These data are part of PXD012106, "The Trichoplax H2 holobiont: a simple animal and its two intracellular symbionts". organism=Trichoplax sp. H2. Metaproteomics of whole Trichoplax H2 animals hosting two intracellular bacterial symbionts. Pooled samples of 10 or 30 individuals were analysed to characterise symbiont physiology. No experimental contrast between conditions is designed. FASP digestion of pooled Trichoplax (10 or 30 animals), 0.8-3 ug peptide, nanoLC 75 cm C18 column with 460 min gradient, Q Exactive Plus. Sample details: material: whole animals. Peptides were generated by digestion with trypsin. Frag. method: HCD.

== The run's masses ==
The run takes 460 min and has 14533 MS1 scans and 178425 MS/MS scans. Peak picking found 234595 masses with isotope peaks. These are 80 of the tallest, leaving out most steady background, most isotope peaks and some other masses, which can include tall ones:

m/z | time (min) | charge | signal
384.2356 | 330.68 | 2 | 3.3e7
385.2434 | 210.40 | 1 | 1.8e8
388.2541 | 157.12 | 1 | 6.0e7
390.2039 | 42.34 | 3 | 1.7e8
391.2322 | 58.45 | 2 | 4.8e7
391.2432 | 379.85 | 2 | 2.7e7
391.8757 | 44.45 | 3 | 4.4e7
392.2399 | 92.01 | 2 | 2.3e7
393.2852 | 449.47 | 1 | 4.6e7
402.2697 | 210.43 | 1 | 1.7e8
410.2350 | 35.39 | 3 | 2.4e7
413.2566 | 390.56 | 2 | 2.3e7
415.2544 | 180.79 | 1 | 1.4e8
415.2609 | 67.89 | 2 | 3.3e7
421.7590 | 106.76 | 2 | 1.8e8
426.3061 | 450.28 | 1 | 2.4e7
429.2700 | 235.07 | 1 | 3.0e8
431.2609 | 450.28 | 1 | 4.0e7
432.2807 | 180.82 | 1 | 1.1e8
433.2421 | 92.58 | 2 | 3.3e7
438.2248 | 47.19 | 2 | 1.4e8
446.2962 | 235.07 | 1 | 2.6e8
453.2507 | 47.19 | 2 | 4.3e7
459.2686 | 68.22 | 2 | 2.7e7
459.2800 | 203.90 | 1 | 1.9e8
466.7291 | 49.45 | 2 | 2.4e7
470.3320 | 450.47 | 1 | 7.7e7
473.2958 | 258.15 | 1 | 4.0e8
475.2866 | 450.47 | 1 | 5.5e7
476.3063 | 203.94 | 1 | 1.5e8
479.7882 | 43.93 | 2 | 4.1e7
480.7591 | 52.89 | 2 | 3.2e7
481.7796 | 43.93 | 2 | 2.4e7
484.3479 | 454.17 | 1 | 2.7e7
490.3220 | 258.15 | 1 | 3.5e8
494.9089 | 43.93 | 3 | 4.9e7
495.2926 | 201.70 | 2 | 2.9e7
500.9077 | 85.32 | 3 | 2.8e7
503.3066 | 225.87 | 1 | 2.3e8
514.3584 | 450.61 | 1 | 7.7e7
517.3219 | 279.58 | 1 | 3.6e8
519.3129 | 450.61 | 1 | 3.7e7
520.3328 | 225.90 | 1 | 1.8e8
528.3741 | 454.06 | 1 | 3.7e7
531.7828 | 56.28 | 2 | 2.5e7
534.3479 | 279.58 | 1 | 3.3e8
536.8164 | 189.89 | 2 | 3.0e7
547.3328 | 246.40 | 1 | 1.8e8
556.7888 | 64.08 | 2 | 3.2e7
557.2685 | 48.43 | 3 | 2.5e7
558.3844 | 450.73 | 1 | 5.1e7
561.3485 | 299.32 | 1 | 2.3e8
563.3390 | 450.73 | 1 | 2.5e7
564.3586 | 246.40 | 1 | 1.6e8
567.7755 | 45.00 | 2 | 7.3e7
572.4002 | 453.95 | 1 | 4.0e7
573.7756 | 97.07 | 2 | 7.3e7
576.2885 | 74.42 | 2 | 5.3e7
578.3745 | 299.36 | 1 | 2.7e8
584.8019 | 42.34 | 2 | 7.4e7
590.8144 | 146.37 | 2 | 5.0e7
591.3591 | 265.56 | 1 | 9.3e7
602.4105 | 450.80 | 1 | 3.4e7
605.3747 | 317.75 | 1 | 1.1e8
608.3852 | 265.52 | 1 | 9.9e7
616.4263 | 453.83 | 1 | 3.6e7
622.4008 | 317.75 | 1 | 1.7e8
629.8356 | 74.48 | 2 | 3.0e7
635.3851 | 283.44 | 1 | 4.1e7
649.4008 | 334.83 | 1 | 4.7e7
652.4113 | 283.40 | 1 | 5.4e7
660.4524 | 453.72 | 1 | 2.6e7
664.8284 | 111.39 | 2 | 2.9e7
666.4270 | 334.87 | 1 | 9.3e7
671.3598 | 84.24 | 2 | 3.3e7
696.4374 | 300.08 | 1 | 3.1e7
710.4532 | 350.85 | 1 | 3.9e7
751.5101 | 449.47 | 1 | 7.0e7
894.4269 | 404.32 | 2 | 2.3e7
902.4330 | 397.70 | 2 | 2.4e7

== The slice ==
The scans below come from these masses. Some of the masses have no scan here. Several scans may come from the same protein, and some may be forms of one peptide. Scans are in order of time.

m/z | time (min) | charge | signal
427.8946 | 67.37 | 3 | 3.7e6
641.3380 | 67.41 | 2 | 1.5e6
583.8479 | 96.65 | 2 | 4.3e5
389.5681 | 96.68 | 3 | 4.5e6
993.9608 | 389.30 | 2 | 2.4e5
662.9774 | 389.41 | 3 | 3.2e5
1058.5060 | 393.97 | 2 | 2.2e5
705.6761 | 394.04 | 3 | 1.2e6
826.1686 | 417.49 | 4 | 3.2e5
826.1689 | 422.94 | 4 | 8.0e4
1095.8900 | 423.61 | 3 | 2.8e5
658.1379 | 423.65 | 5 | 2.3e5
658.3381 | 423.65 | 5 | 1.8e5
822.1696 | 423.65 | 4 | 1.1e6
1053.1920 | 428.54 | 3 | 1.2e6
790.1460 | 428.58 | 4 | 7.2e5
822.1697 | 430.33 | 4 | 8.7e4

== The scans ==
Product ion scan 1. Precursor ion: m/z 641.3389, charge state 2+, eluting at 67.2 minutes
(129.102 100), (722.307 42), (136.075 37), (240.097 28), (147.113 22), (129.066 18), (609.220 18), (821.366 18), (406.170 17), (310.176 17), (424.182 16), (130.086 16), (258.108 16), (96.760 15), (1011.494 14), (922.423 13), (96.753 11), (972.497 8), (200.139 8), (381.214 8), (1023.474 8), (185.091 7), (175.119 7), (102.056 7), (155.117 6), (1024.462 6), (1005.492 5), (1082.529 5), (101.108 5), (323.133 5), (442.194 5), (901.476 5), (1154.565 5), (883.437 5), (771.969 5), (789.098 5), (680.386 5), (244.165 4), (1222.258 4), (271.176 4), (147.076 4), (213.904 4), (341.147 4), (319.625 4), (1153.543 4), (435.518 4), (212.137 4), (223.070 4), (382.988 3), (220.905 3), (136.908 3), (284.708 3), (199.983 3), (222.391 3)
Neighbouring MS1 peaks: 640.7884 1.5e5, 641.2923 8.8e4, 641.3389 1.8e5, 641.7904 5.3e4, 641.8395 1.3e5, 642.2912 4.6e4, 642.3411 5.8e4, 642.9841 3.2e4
Identified fragments: a1 101.108; immonium E 102.056; y1-H2O 129.102; y1-NH3 130.086; immonium Y 136.075; y1 147.113; b2 200.139; b3 271.176; y2 310.176; y3 381.214; b10 972.497; y9 1011.494; y10 1082.529
Call: KAASEDSLVAYK (0.99)
Source protein: 14-3-3 protein epsilon (TRIADDRAFT_63383, B3S6H3, Trichoplax adhaerens)

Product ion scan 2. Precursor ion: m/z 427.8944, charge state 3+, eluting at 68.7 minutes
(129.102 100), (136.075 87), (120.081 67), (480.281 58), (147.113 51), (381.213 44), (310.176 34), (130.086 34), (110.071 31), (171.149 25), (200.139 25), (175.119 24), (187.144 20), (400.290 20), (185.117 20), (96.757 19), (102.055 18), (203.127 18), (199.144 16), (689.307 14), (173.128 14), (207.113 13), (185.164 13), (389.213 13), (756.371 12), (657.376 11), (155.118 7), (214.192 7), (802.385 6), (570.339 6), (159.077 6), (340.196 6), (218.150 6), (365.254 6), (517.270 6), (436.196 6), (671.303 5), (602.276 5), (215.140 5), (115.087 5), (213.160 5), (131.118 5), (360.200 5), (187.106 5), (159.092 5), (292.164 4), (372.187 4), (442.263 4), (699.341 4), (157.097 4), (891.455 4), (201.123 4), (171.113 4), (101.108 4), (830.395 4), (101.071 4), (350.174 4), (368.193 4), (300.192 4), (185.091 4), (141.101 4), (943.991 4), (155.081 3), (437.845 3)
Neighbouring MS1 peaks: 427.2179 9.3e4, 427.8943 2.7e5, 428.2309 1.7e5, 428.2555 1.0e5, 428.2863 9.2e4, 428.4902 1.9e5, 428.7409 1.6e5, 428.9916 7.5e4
The same neutral mass as scan 1, at another charge, but 2 min later. The peaks in common include scan 1's b2, y1, y2 and y3.
Identified fragments: a1 101.108; immonium E 102.055; y1-H2O 129.102; y1-NH3 130.086; immonium Y 136.075; y1 147.113; b2 200.139; y2-H2O 292.164; internal-SLV 300.192; y2 310.176; b4-H2O 340.196; y3 381.213; y7-H2O^2 389.213; y4 480.281; b6 602.276; b7-H2O 671.303; b7 689.307; b8 802.385
Call: KAASEDSLVAYK (0.99)
Source protein: 14-3-3 protein epsilon (TRIADDRAFT_63383, B3S6H3, Trichoplax adhaerens)

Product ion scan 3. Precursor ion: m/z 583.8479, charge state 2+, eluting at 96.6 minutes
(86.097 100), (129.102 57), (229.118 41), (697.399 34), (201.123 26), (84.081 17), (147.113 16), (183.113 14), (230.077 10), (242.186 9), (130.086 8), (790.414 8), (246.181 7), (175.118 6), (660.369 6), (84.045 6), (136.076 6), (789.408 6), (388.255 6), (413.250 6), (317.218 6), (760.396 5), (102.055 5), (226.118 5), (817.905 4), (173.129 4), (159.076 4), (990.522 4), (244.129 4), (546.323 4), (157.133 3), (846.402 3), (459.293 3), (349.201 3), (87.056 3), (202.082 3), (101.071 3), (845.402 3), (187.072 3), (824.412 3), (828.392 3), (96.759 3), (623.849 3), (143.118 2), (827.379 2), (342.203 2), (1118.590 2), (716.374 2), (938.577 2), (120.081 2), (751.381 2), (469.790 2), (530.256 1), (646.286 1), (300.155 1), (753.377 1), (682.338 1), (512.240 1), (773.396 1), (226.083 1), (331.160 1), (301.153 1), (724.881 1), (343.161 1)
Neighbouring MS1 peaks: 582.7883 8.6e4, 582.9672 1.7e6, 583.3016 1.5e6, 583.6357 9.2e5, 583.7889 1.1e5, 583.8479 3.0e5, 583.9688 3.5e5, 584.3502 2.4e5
Identified fragments: immonium E-H2O 84.045; immonium K-NH3 84.081; immonium L/I 86.097; immonium N 87.056; immonium E 102.055; y1 175.118; a2 201.123; b2 229.118; internal-LK 242.186; b3 342.203; y6^2 349.201; y7^2 413.250; y8^2 469.790; y6 697.399; y8 938.577
Call: VELKPTNPIR (0.85); or other (0.15)
Source protein: 14-3-3 protein epsilon (TRIADDRAFT_63383, B3S6H3, Trichoplax adhaerens)
Probable co-eluting peptide: LDASDKQSIENSAAAVK, charge 3, m/z 582.97; its peaks: y1 147.113; y2 246.181; b3 300.155; y3 317.218; y4 388.255; y5 459.293; y6 546.323; y7 660.369; y8 789.408; b8 845.402

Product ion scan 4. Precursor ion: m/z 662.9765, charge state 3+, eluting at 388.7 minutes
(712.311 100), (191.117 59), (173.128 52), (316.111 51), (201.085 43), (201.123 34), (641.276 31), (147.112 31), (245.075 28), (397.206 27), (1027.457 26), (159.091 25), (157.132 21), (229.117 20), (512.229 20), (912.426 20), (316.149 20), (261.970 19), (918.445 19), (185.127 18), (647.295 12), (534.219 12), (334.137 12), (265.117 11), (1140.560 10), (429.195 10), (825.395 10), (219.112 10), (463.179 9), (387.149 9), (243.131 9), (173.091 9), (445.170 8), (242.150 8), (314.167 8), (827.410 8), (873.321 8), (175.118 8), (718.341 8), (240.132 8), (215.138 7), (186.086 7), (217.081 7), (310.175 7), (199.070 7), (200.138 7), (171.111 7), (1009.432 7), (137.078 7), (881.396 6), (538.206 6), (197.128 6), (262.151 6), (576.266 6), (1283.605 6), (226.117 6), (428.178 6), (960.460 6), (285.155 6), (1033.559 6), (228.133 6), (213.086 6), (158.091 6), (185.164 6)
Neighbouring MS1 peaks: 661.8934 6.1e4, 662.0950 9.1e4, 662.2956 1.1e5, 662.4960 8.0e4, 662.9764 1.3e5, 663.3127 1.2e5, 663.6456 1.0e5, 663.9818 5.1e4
Identified fragments: y1 147.112; internal-AI-CO 157.132; internal-EA-CO 173.091; internal-SL-CO 173.128; internal-AI 185.127; a2 191.117; internal-EA 201.085; internal-SL 201.123; internal-EL-CO 215.138; internal-DE-CO 217.081; b2 219.112; internal-LD 229.117; internal-EL 243.131; internal-DE 245.075; y2 310.175; internal-EAI 314.167; internal-DEA 316.111; internal-LDS 316.149; b3 334.137; y3 397.206; internal-DEAI 429.195; b4-H2O 445.170; b4 463.179; y4 512.229; b5 534.219; y5 641.276; b6 647.295; y6 712.311; b7 718.341; y7 825.395; y8 912.426; b9 960.460; y9-H2O 1009.432; y9 1027.457
Call: AFDEAIAELDSLAEDSYK (0.99)
Source protein: 14-3-3 protein epsilon (TRIADDRAFT_63383, B3S6H3, Trichoplax adhaerens)

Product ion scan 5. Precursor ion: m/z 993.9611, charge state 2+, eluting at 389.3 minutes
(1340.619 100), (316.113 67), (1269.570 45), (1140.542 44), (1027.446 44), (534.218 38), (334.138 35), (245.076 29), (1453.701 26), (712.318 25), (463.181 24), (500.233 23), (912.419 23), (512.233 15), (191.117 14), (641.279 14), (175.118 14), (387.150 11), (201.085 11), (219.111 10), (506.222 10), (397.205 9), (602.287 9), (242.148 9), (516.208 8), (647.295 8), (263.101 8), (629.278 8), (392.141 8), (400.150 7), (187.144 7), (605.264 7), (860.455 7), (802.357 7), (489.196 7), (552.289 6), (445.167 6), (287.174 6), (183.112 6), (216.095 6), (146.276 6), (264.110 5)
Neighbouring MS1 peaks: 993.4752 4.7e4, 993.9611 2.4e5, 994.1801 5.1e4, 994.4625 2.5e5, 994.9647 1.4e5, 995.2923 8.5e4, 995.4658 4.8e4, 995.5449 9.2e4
The same neutral mass as scan 4, at another charge. Shared peaks include scan 4's b5, b6, y3, y4, y5, y6, y8 and y9.
Identified fragments: a2 191.117; internal-EA 201.085; b2 219.111; internal-DE 245.076; internal-FD 263.101; internal-DEA 316.113; b3 334.138; internal-FDE 392.141; y3 397.205; b4-H2O 445.167; b4 463.181; a5 506.222; y4 512.233; b5-H2O 516.208; b5 534.218; y5 641.279; b6 647.295; y6 712.318; y8 912.419; y9 1027.446; y10 1140.542; y11 1269.570; y12 1340.619; y13 1453.701
Call: AFDEAIAELDSLAEDSYK (0.99)
Source protein: 14-3-3 protein epsilon (TRIADDRAFT_63383, B3S6H3, Trichoplax adhaerens)

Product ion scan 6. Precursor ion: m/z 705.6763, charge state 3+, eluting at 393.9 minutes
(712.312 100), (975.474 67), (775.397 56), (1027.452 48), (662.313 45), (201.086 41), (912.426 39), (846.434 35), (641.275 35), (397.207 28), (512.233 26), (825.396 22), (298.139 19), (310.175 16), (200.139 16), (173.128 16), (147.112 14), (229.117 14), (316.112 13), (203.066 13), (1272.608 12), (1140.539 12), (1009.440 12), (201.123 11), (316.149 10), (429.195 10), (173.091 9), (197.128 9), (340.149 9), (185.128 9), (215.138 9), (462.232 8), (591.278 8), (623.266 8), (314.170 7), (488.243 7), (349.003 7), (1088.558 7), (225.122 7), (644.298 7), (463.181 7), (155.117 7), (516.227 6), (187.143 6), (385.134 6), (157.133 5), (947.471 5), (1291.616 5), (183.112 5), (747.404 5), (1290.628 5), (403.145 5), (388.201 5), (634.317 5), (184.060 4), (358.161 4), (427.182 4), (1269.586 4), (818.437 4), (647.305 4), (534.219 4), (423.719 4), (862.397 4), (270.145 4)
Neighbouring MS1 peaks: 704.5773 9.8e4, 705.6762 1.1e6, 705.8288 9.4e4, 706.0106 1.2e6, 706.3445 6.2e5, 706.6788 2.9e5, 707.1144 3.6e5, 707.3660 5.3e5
Against scan 4, the neutral mass is about 128.10 Da heavier. The peaks in common include that scan's y2, y3, y4, y5, y6, y7, y8 and y9. Shifted by that mass: scan 4's b3 to 462.232 (b4 here), b4 to 591.278 (b5 here), b5 to 662.313 (b6 here), b6 to 775.397 (b7 here), b7 to 846.434 (b8 here).
Identified fragments: y1 147.112; internal-AI-CO 157.133; internal-EA-CO 173.091; internal-SL-CO 173.128; b2-NH3 183.112; internal-AI 185.128; b2 200.139; internal-EA 201.086; internal-SL 201.123; internal-DS 203.066; internal-LD 229.117; internal-LDS-H2O 298.139; y2 310.175; internal-EAI 314.170; internal-DEA 316.112; internal-LDS 316.149; internal-ELD-H2O 340.149; internal-ELD 358.161; b7^2 388.201; y3 397.207; internal-AEDS 403.145; b8^2 423.719; internal-DEAI 429.195; b4 462.232; internal-AFDE 463.181; b9^2 488.243; y4 512.233; b5 591.278; y5-H2O 623.266; a6 634.317; y5 641.275; b6-H2O 644.298; b6 662.313; y6 712.312; a7 747.404; b7 775.397; a8 818.437; y7 825.396; b8 846.434; y8 912.426; b9 975.474; y9-H2O 1009.440; y9 1027.452; b10 1088.558; y10 1140.539; y11 1269.586; b12-H2O 1272.608; b12 1290.628
Call: KAFDEAIAELDSLAEDSYK (0.99)
Source protein: 14-3-3 protein epsilon (TRIADDRAFT_63383, B3S6H3, Trichoplax adhaerens)

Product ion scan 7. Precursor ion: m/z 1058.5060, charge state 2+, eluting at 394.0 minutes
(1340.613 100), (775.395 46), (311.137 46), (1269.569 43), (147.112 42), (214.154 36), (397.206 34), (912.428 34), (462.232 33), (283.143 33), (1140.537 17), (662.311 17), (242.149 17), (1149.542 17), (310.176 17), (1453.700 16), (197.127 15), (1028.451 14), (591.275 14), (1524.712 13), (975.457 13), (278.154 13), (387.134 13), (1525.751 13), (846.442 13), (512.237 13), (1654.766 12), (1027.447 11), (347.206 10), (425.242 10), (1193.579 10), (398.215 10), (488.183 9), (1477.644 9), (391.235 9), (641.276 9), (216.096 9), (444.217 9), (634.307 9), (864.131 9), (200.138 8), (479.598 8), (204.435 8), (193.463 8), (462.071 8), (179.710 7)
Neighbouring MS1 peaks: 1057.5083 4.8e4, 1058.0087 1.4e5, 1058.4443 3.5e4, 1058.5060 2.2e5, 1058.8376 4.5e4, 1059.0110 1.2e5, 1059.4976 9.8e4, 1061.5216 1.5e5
Identified fragments: y1 147.112; b2 200.138; y2 310.176; b3 347.206; y3 397.206; b4-H2O 444.217; b4 462.232; y4 512.237; b5 591.275; y5 641.276; b6 662.311; b7 775.395; y8 912.428; y9 1027.447; y9 isotope 1028.451; y10 1140.537; y11 1269.569; y12 1340.613; y13 1453.700
Call: KAFDEAIAELDSLAEDSYK picked at isotope +1 (0.99)
Source protein: 14-3-3 protein epsilon (TRIADDRAFT_63383, B3S6H3, Trichoplax adhaerens)

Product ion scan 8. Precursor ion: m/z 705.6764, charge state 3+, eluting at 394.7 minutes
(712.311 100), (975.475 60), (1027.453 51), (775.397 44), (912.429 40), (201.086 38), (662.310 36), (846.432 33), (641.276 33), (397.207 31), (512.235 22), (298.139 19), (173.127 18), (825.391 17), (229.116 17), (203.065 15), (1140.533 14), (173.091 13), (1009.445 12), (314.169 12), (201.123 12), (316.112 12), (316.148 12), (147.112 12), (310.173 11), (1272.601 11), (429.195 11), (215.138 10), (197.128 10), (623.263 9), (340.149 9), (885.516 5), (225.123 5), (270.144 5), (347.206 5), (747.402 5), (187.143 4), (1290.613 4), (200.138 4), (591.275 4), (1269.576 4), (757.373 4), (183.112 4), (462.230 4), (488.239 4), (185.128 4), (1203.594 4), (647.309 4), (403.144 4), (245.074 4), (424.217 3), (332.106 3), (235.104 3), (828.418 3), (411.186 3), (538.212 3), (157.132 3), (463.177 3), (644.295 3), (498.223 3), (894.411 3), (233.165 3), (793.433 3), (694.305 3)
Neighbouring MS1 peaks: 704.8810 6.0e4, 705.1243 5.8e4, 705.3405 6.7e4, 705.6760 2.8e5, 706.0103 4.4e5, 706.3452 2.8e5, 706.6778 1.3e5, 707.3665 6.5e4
Same precursor as scan 6. The peaks in common include that scan's y4, y5, y6, y7, y8, y9, y10 and y11.
Identified fragments: y1 147.112; internal-AI-CO 157.132; internal-EA-CO 173.091; internal-SL-CO 173.127; b2-NH3 183.112; internal-AI 185.128; b2 200.138; internal-EA 201.086; internal-SL 201.123; internal-DS 203.065; internal-LD 229.116; internal-DE 245.074; internal-LDS-H2O 298.139; y2 310.173; internal-EAI 314.169; internal-DEA 316.112; internal-LDS 316.148; internal-EDS 332.106; b3 347.206; y3 397.207; internal-AEDS 403.144; internal-DEAI 429.195; b4 462.230; internal-AFDE 463.177; b9^2 488.239; y4 512.235; b5 591.275; y5-H2O 623.263; y5 641.276; b6-H2O 644.295; b6 662.310; y6-H2O 694.305; y6 712.311; a7 747.402; b7 775.397; y7 825.391; b8-H2O 828.418; b8 846.432; y8-H2O 894.411; y8 912.429; b9 975.475; y9-H2O 1009.445; y9 1027.453; y10 1140.533; b11 1203.594; y11 1269.576; b12-H2O 1272.601; b12 1290.613
Call: KAFDEAIAELDSLAEDSYK (0.99)
Source protein: 14-3-3 protein epsilon (TRIADDRAFT_63383, B3S6H3, Trichoplax adhaerens)

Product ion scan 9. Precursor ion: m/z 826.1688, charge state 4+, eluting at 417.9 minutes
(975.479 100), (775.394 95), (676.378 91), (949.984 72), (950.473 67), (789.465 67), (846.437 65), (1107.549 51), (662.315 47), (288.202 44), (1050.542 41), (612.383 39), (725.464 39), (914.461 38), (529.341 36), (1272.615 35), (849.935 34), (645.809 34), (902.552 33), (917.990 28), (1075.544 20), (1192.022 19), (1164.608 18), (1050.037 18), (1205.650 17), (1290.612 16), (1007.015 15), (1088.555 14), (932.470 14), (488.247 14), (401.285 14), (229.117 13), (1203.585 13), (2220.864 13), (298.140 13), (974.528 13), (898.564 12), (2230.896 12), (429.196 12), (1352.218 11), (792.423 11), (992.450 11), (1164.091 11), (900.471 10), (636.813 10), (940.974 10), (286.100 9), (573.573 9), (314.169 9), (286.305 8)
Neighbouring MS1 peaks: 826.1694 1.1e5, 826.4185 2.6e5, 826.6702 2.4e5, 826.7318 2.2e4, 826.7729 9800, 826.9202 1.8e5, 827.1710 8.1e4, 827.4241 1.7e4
Relative to scan 8, the neutral mass is about 1186.64 Da heavier. The peaks in common include scan 8's b6, b7, b8, b9, b9^2, b11 and b12.
Identified fragments: internal-LD 229.117; y2 288.202; internal-EAI 314.169; y3 401.285; internal-DEAI 429.196; b9^2 488.247; y4 529.341; y5-CH4SO 612.383; b12-H2O^2 636.813; b12^2 645.809; b6 662.315; y5 676.378; y6-CH4SO 725.464; b7 775.394; y6 789.465; y13^2 792.423; b8 846.437; y14^2 849.935; y7 902.552; y15^2 914.461; y16-H2O^2 940.974; y16^2 949.984; b9 975.479; y18^2 1050.037; y18^2 isotope 1050.542; y19-CH4SO^2 1075.544; b10 1088.555; y19^2 1107.549; y20^2 1164.091; b22-NH3^2 1192.022; b11 1203.585; y10 1205.650; b12-H2O 1272.615; b12 1290.612
Call: KAFDEAIAELDSLAEDSYKDSTLIM(ox)QLLR (0.99)
Source protein: 14-3-3 protein epsilon (TRIADDRAFT_63383, B3S6H3, Trichoplax adhaerens)

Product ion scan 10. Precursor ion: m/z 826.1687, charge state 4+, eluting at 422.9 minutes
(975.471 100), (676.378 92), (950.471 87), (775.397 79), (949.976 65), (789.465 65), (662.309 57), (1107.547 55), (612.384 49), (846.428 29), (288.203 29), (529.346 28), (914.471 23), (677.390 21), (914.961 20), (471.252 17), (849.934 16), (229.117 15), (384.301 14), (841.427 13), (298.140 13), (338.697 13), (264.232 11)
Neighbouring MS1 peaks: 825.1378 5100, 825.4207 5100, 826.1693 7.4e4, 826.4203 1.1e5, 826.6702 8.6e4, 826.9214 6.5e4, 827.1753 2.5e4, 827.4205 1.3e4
The same precursor as scan 9, but 5 min later. Shared peaks include that scan's y2, y4, y5, y6, y14^2, y15^2, y16^2 and y19^2.
Identified fragments: internal-LD 229.117; y2 288.203; y5^2 338.697; y4 529.346; y5-CH4SO 612.384; b6 662.309; y5 676.378; b7 775.397; y6 789.465; y14-NH3^2 841.427; b8 846.428; y14^2 849.934; y15^2 914.471; y16^2 949.976; y16^2 isotope 950.471; b9 975.471; y19^2 1107.547
Call: KAFDEAIAELDSLAEDSYKDSTLIM(ox)QLLR (0.90)
Source protein: 14-3-3 protein epsilon (TRIADDRAFT_63383, B3S6H3, Trichoplax adhaerens)

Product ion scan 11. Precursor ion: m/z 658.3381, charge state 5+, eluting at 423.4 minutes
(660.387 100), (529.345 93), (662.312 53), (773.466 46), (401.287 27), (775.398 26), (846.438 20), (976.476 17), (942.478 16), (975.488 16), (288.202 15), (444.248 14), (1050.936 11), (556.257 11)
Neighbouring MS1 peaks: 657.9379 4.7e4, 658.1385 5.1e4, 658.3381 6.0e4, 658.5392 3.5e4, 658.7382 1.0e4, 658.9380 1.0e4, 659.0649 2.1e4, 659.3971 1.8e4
Identified fragments: y2 288.202; y3 401.287; y4 529.345; y5 660.387; b6 662.312; y6 773.466; b7 775.398; b8 846.438; b9 975.488
Call: KAFDEAIAELDSLAEDSYKDSTLIMQLLR picked at isotope +2 (0.90)
Source protein: 14-3-3 protein epsilon (TRIADDRAFT_63383, B3S6H3, Trichoplax adhaerens)

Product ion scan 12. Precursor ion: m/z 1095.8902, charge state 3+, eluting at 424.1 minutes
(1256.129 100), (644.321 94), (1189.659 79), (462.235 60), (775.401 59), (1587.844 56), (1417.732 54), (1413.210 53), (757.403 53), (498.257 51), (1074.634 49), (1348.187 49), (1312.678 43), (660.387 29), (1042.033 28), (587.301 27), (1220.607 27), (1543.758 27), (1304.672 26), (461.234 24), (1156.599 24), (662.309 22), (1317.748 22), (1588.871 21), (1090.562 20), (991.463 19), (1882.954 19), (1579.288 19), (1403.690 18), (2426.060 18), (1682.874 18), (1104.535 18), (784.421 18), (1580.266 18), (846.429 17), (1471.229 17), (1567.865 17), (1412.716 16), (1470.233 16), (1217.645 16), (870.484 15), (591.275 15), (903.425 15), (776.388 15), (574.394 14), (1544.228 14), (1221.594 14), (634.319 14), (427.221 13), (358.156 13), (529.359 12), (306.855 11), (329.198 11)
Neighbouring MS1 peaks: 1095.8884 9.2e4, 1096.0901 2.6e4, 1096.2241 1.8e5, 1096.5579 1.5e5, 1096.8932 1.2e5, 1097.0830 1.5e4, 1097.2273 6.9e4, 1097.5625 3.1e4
Against scan 10, the neutral mass is about 16.00 Da lighter. The peaks in common include scan 10's b6, b7 and b8. Moved by the same mass: that scan's y5 to 660.387.
Identified fragments: b3-H2O 329.198; b4 462.235; b5 591.275; a6 634.319; y5 660.387; b6 662.309; b7 775.401; y13^2 784.421; b8 846.429; b17^2 903.425; y18^2 1042.033; y9 1074.634; y19-H2O^2 1090.562; y10 1189.659; y21^2 1220.607; y22^2 1256.129; y23^2 1312.678; y11 1317.748; y24^2 1348.187; b13 1403.690; y25^2 1412.716; y25^2 isotope 1413.210; y26^2 1470.233; y27^2 1543.758; y13 1567.865; y28^2 1579.288; y14 1682.874; y16 1882.954
Call: KAFDEAIAELDSLAEDSYKDSTLIMQLLR (0.99)
Source protein: 14-3-3 protein epsilon (TRIADDRAFT_63383, B3S6H3, Trichoplax adhaerens)

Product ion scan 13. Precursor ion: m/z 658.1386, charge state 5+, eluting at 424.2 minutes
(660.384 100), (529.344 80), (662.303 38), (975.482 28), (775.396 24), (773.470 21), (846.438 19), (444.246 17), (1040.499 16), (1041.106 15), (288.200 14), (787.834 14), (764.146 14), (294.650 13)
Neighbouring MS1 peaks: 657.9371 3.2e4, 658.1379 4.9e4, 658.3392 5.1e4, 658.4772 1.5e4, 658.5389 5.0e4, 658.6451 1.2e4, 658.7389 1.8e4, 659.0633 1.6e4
Identified fragments: y2 288.200; y4 529.344; y5 660.384; b6 662.303; y6 773.470; b7 775.396; b8 846.438; b9 975.482; b19-NH3^2 1040.499
Call: KAFDEAIAELDSLAEDSYKDSTLIMQLLR picked at isotope +1 (0.90)
Source protein: 14-3-3 protein epsilon (TRIADDRAFT_63383, B3S6H3, Trichoplax adhaerens)

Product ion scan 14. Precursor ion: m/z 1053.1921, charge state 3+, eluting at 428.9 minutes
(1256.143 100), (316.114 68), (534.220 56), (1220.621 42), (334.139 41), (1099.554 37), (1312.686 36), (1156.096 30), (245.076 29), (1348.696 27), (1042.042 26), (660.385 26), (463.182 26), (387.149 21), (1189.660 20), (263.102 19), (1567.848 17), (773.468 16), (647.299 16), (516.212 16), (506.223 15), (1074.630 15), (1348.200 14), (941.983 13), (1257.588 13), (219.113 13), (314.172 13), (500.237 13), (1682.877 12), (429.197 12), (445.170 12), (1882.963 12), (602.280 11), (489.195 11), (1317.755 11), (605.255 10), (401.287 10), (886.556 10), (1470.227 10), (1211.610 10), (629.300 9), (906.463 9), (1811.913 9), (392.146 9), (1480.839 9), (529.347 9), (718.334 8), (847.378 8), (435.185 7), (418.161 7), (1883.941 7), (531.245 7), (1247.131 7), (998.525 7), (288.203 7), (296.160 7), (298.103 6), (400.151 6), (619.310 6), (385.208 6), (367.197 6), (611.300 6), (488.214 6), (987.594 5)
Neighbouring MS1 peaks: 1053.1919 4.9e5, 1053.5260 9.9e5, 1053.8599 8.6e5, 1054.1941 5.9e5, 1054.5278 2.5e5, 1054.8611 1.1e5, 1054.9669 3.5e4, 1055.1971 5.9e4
Against scan 12, the neutral mass is about 128.09 Da lighter. The peaks in common include scan 12's y14, y16, y18^2, y21^2, y22^2, y23^2, y24^2 and y26^2. Moved by the same mass: that scan's b4 to 334.139 (b3 here), b5 to 463.182 (b4 here), b6 to 534.220 (b5 here), b7 to 647.299 (b6 here), b8 to 718.334 (b7 here).
Identified fragments: b2 219.113; internal-DE 245.076; internal-FD 263.102; y2 288.203; internal-EAI-H2O 296.160; internal-DEA-H2O 298.103; internal-EAI 314.172; internal-DEA 316.114; b3 334.139; internal-EAIA 385.208; internal-FDE 392.146; y3 401.287; internal-DEAI 429.197; a4 435.185; b4-H2O 445.170; b4 463.182; a5 506.223; b5-H2O 516.212; y4 529.347; b5 534.220; a6 619.310; b6-H2O 629.300; b6 647.299; y5 660.385; b7 718.334; y6 773.468; b8 847.378; y7 886.556; y15^2 906.463; y16^2 941.983; y8 987.594; y17^2 998.525; y18^2 1042.042; y9 1074.630; y19^2 1099.554; y20^2 1156.096; y10 1189.660; y21-H2O^2 1211.610; y21^2 1220.621; y22-H2O^2 1247.131; y22^2 1256.143; b12-H2O 1257.588; y23^2 1312.686; y11 1317.755; y24^2 1348.200; y24^2 isotope 1348.696; y26^2 1470.227; y13 1567.848; y14 1682.877; y15 1811.913; y16 1882.963
Call: AFDEAIAELDSLAEDSYKDSTLIMQLLR (0.99)
Source protein: 14-3-3 protein epsilon (TRIADDRAFT_63383, B3S6H3, Trichoplax adhaerens)

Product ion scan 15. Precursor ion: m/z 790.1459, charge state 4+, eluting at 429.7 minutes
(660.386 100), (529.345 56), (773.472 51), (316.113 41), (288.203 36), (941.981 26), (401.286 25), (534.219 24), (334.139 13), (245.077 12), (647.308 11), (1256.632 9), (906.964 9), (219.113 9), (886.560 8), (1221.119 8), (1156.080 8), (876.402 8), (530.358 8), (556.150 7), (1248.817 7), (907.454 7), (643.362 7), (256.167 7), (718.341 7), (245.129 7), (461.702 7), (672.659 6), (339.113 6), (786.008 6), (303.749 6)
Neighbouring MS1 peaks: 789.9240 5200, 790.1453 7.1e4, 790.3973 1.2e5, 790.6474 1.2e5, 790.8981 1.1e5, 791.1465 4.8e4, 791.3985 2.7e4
Same neutral mass as scan 14, at another charge. Shared peaks include that scan's b7, y2, y3, y4, y5, y6, y7 and y16^2.
Identified fragments: b2 219.113; internal-DE 245.077; internal-AIA 256.167; y2 288.203; internal-DEA 316.113; b3 334.139; y3 401.286; y4 529.345; b5 534.219; y5-NH3 643.362; b6 647.308; y5 660.386; b7 718.341; y6 773.472; y7 886.560; y16^2 941.981
Call: AFDEAIAELDSLAEDSYKDSTLIMQLLR (0.90)
Source protein: 14-3-3 protein epsilon (TRIADDRAFT_63383, B3S6H3, Trichoplax adhaerens)

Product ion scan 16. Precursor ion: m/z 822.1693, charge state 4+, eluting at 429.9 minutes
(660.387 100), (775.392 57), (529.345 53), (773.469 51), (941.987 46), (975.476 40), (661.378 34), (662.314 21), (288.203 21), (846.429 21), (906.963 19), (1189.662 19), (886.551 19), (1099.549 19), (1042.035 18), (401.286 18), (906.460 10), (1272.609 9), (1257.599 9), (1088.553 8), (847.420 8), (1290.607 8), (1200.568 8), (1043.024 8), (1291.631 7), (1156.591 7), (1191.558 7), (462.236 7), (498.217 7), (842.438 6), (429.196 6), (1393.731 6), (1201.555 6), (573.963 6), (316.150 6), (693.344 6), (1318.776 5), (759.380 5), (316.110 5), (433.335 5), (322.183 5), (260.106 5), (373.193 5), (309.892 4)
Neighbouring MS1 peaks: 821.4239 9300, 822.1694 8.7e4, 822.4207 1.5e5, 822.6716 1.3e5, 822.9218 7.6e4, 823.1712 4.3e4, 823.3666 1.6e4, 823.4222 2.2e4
The same neutral mass as scan 12, in a different charge state, but 6 min later. Recurring here: that scan's b4, b6, b7, b8, y5, y10 and y18^2.
Identified fragments: internal-MQ 260.106; y2 288.203; internal-LDS 316.150; y5-NH3^2 322.183; internal-IMQ 373.193; y3 401.286; internal-DEAI 429.196; b4 462.236; y4 529.345; y5 660.387; b6 662.314; b13-H2O^2 693.344; y6 773.469; b7 775.392; b8 846.429; y7 886.551; y15^2 906.460; y15^2 isotope 906.963; y16^2 941.987; b9 975.476; y18^2 1042.035; b10 1088.553; y19^2 1099.549; y10 1189.662; b22-H2O^2 1191.558; b22^2 1200.568; b12-H2O 1272.609; b12 1290.607
Call: KAFDEAIAELDSLAEDSYKDSTLIMQLLR (0.99)
Source protein: 14-3-3 protein epsilon (TRIADDRAFT_63383, B3S6H3, Trichoplax adhaerens)

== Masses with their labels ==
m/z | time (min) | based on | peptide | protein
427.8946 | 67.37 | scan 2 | KAASEDSLVAYK | 14-3-3 protein epsilon (B3S6H3)
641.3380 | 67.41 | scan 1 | KAASEDSLVAYK | 14-3-3 protein epsilon (B3S6H3)
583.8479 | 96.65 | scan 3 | VELKPTNPIR | 14-3-3 protein epsilon (B3S6H3)
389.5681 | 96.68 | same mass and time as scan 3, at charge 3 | VELKPTNPIR | 14-3-3 protein epsilon (B3S6H3)
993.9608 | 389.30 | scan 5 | AFDEAIAELDSLAEDSYK | 14-3-3 protein epsilon (B3S6H3)
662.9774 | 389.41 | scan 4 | AFDEAIAELDSLAEDSYK | 14-3-3 protein epsilon (B3S6H3)
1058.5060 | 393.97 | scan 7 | KAFDEAIAELDSLAEDSYK picked at isotope +1 | 14-3-3 protein epsilon (B3S6H3)
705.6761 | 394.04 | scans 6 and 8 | KAFDEAIAELDSLAEDSYK | 14-3-3 protein epsilon (B3S6H3)
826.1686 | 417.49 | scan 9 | KAFDEAIAELDSLAEDSYKDSTLIM(ox)QLLR | 14-3-3 protein epsilon (B3S6H3)
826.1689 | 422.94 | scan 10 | KAFDEAIAELDSLAEDSYKDSTLIM(ox)QLLR | 14-3-3 protein epsilon (B3S6H3)
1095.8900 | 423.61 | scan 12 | KAFDEAIAELDSLAEDSYKDSTLIMQLLR | 14-3-3 protein epsilon (B3S6H3)
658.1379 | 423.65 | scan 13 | KAFDEAIAELDSLAEDSYKDSTLIMQLLR picked at isotope +1 | 14-3-3 protein epsilon (B3S6H3)
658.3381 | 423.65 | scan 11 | KAFDEAIAELDSLAEDSYKDSTLIMQLLR picked at isotope +2 | 14-3-3 protein epsilon (B3S6H3)
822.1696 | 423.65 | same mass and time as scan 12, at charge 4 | KAFDEAIAELDSLAEDSYKDSTLIMQLLR | 14-3-3 protein epsilon (B3S6H3)
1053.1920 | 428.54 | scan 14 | AFDEAIAELDSLAEDSYKDSTLIMQLLR | 14-3-3 protein epsilon (B3S6H3)
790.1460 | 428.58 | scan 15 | AFDEAIAELDSLAEDSYKDSTLIMQLLR | 14-3-3 protein epsilon (B3S6H3)
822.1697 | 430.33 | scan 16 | KAFDEAIAELDSLAEDSYKDSTLIMQLLR | 14-3-3 protein epsilon (B3S6H3)

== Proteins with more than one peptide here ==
- Scans 1, 2, 3, 4, 5, 6, 7, 8, 9, 10, 11, 12, 13, 14, 15 and 16: 6 peptides of 14-3-3 protein epsilon (TRIADDRAFT_63383, B3S6H3, Trichoplax adhaerens). These scans cover residues 142-153, 161-170 and 197-225 of its 256 residues.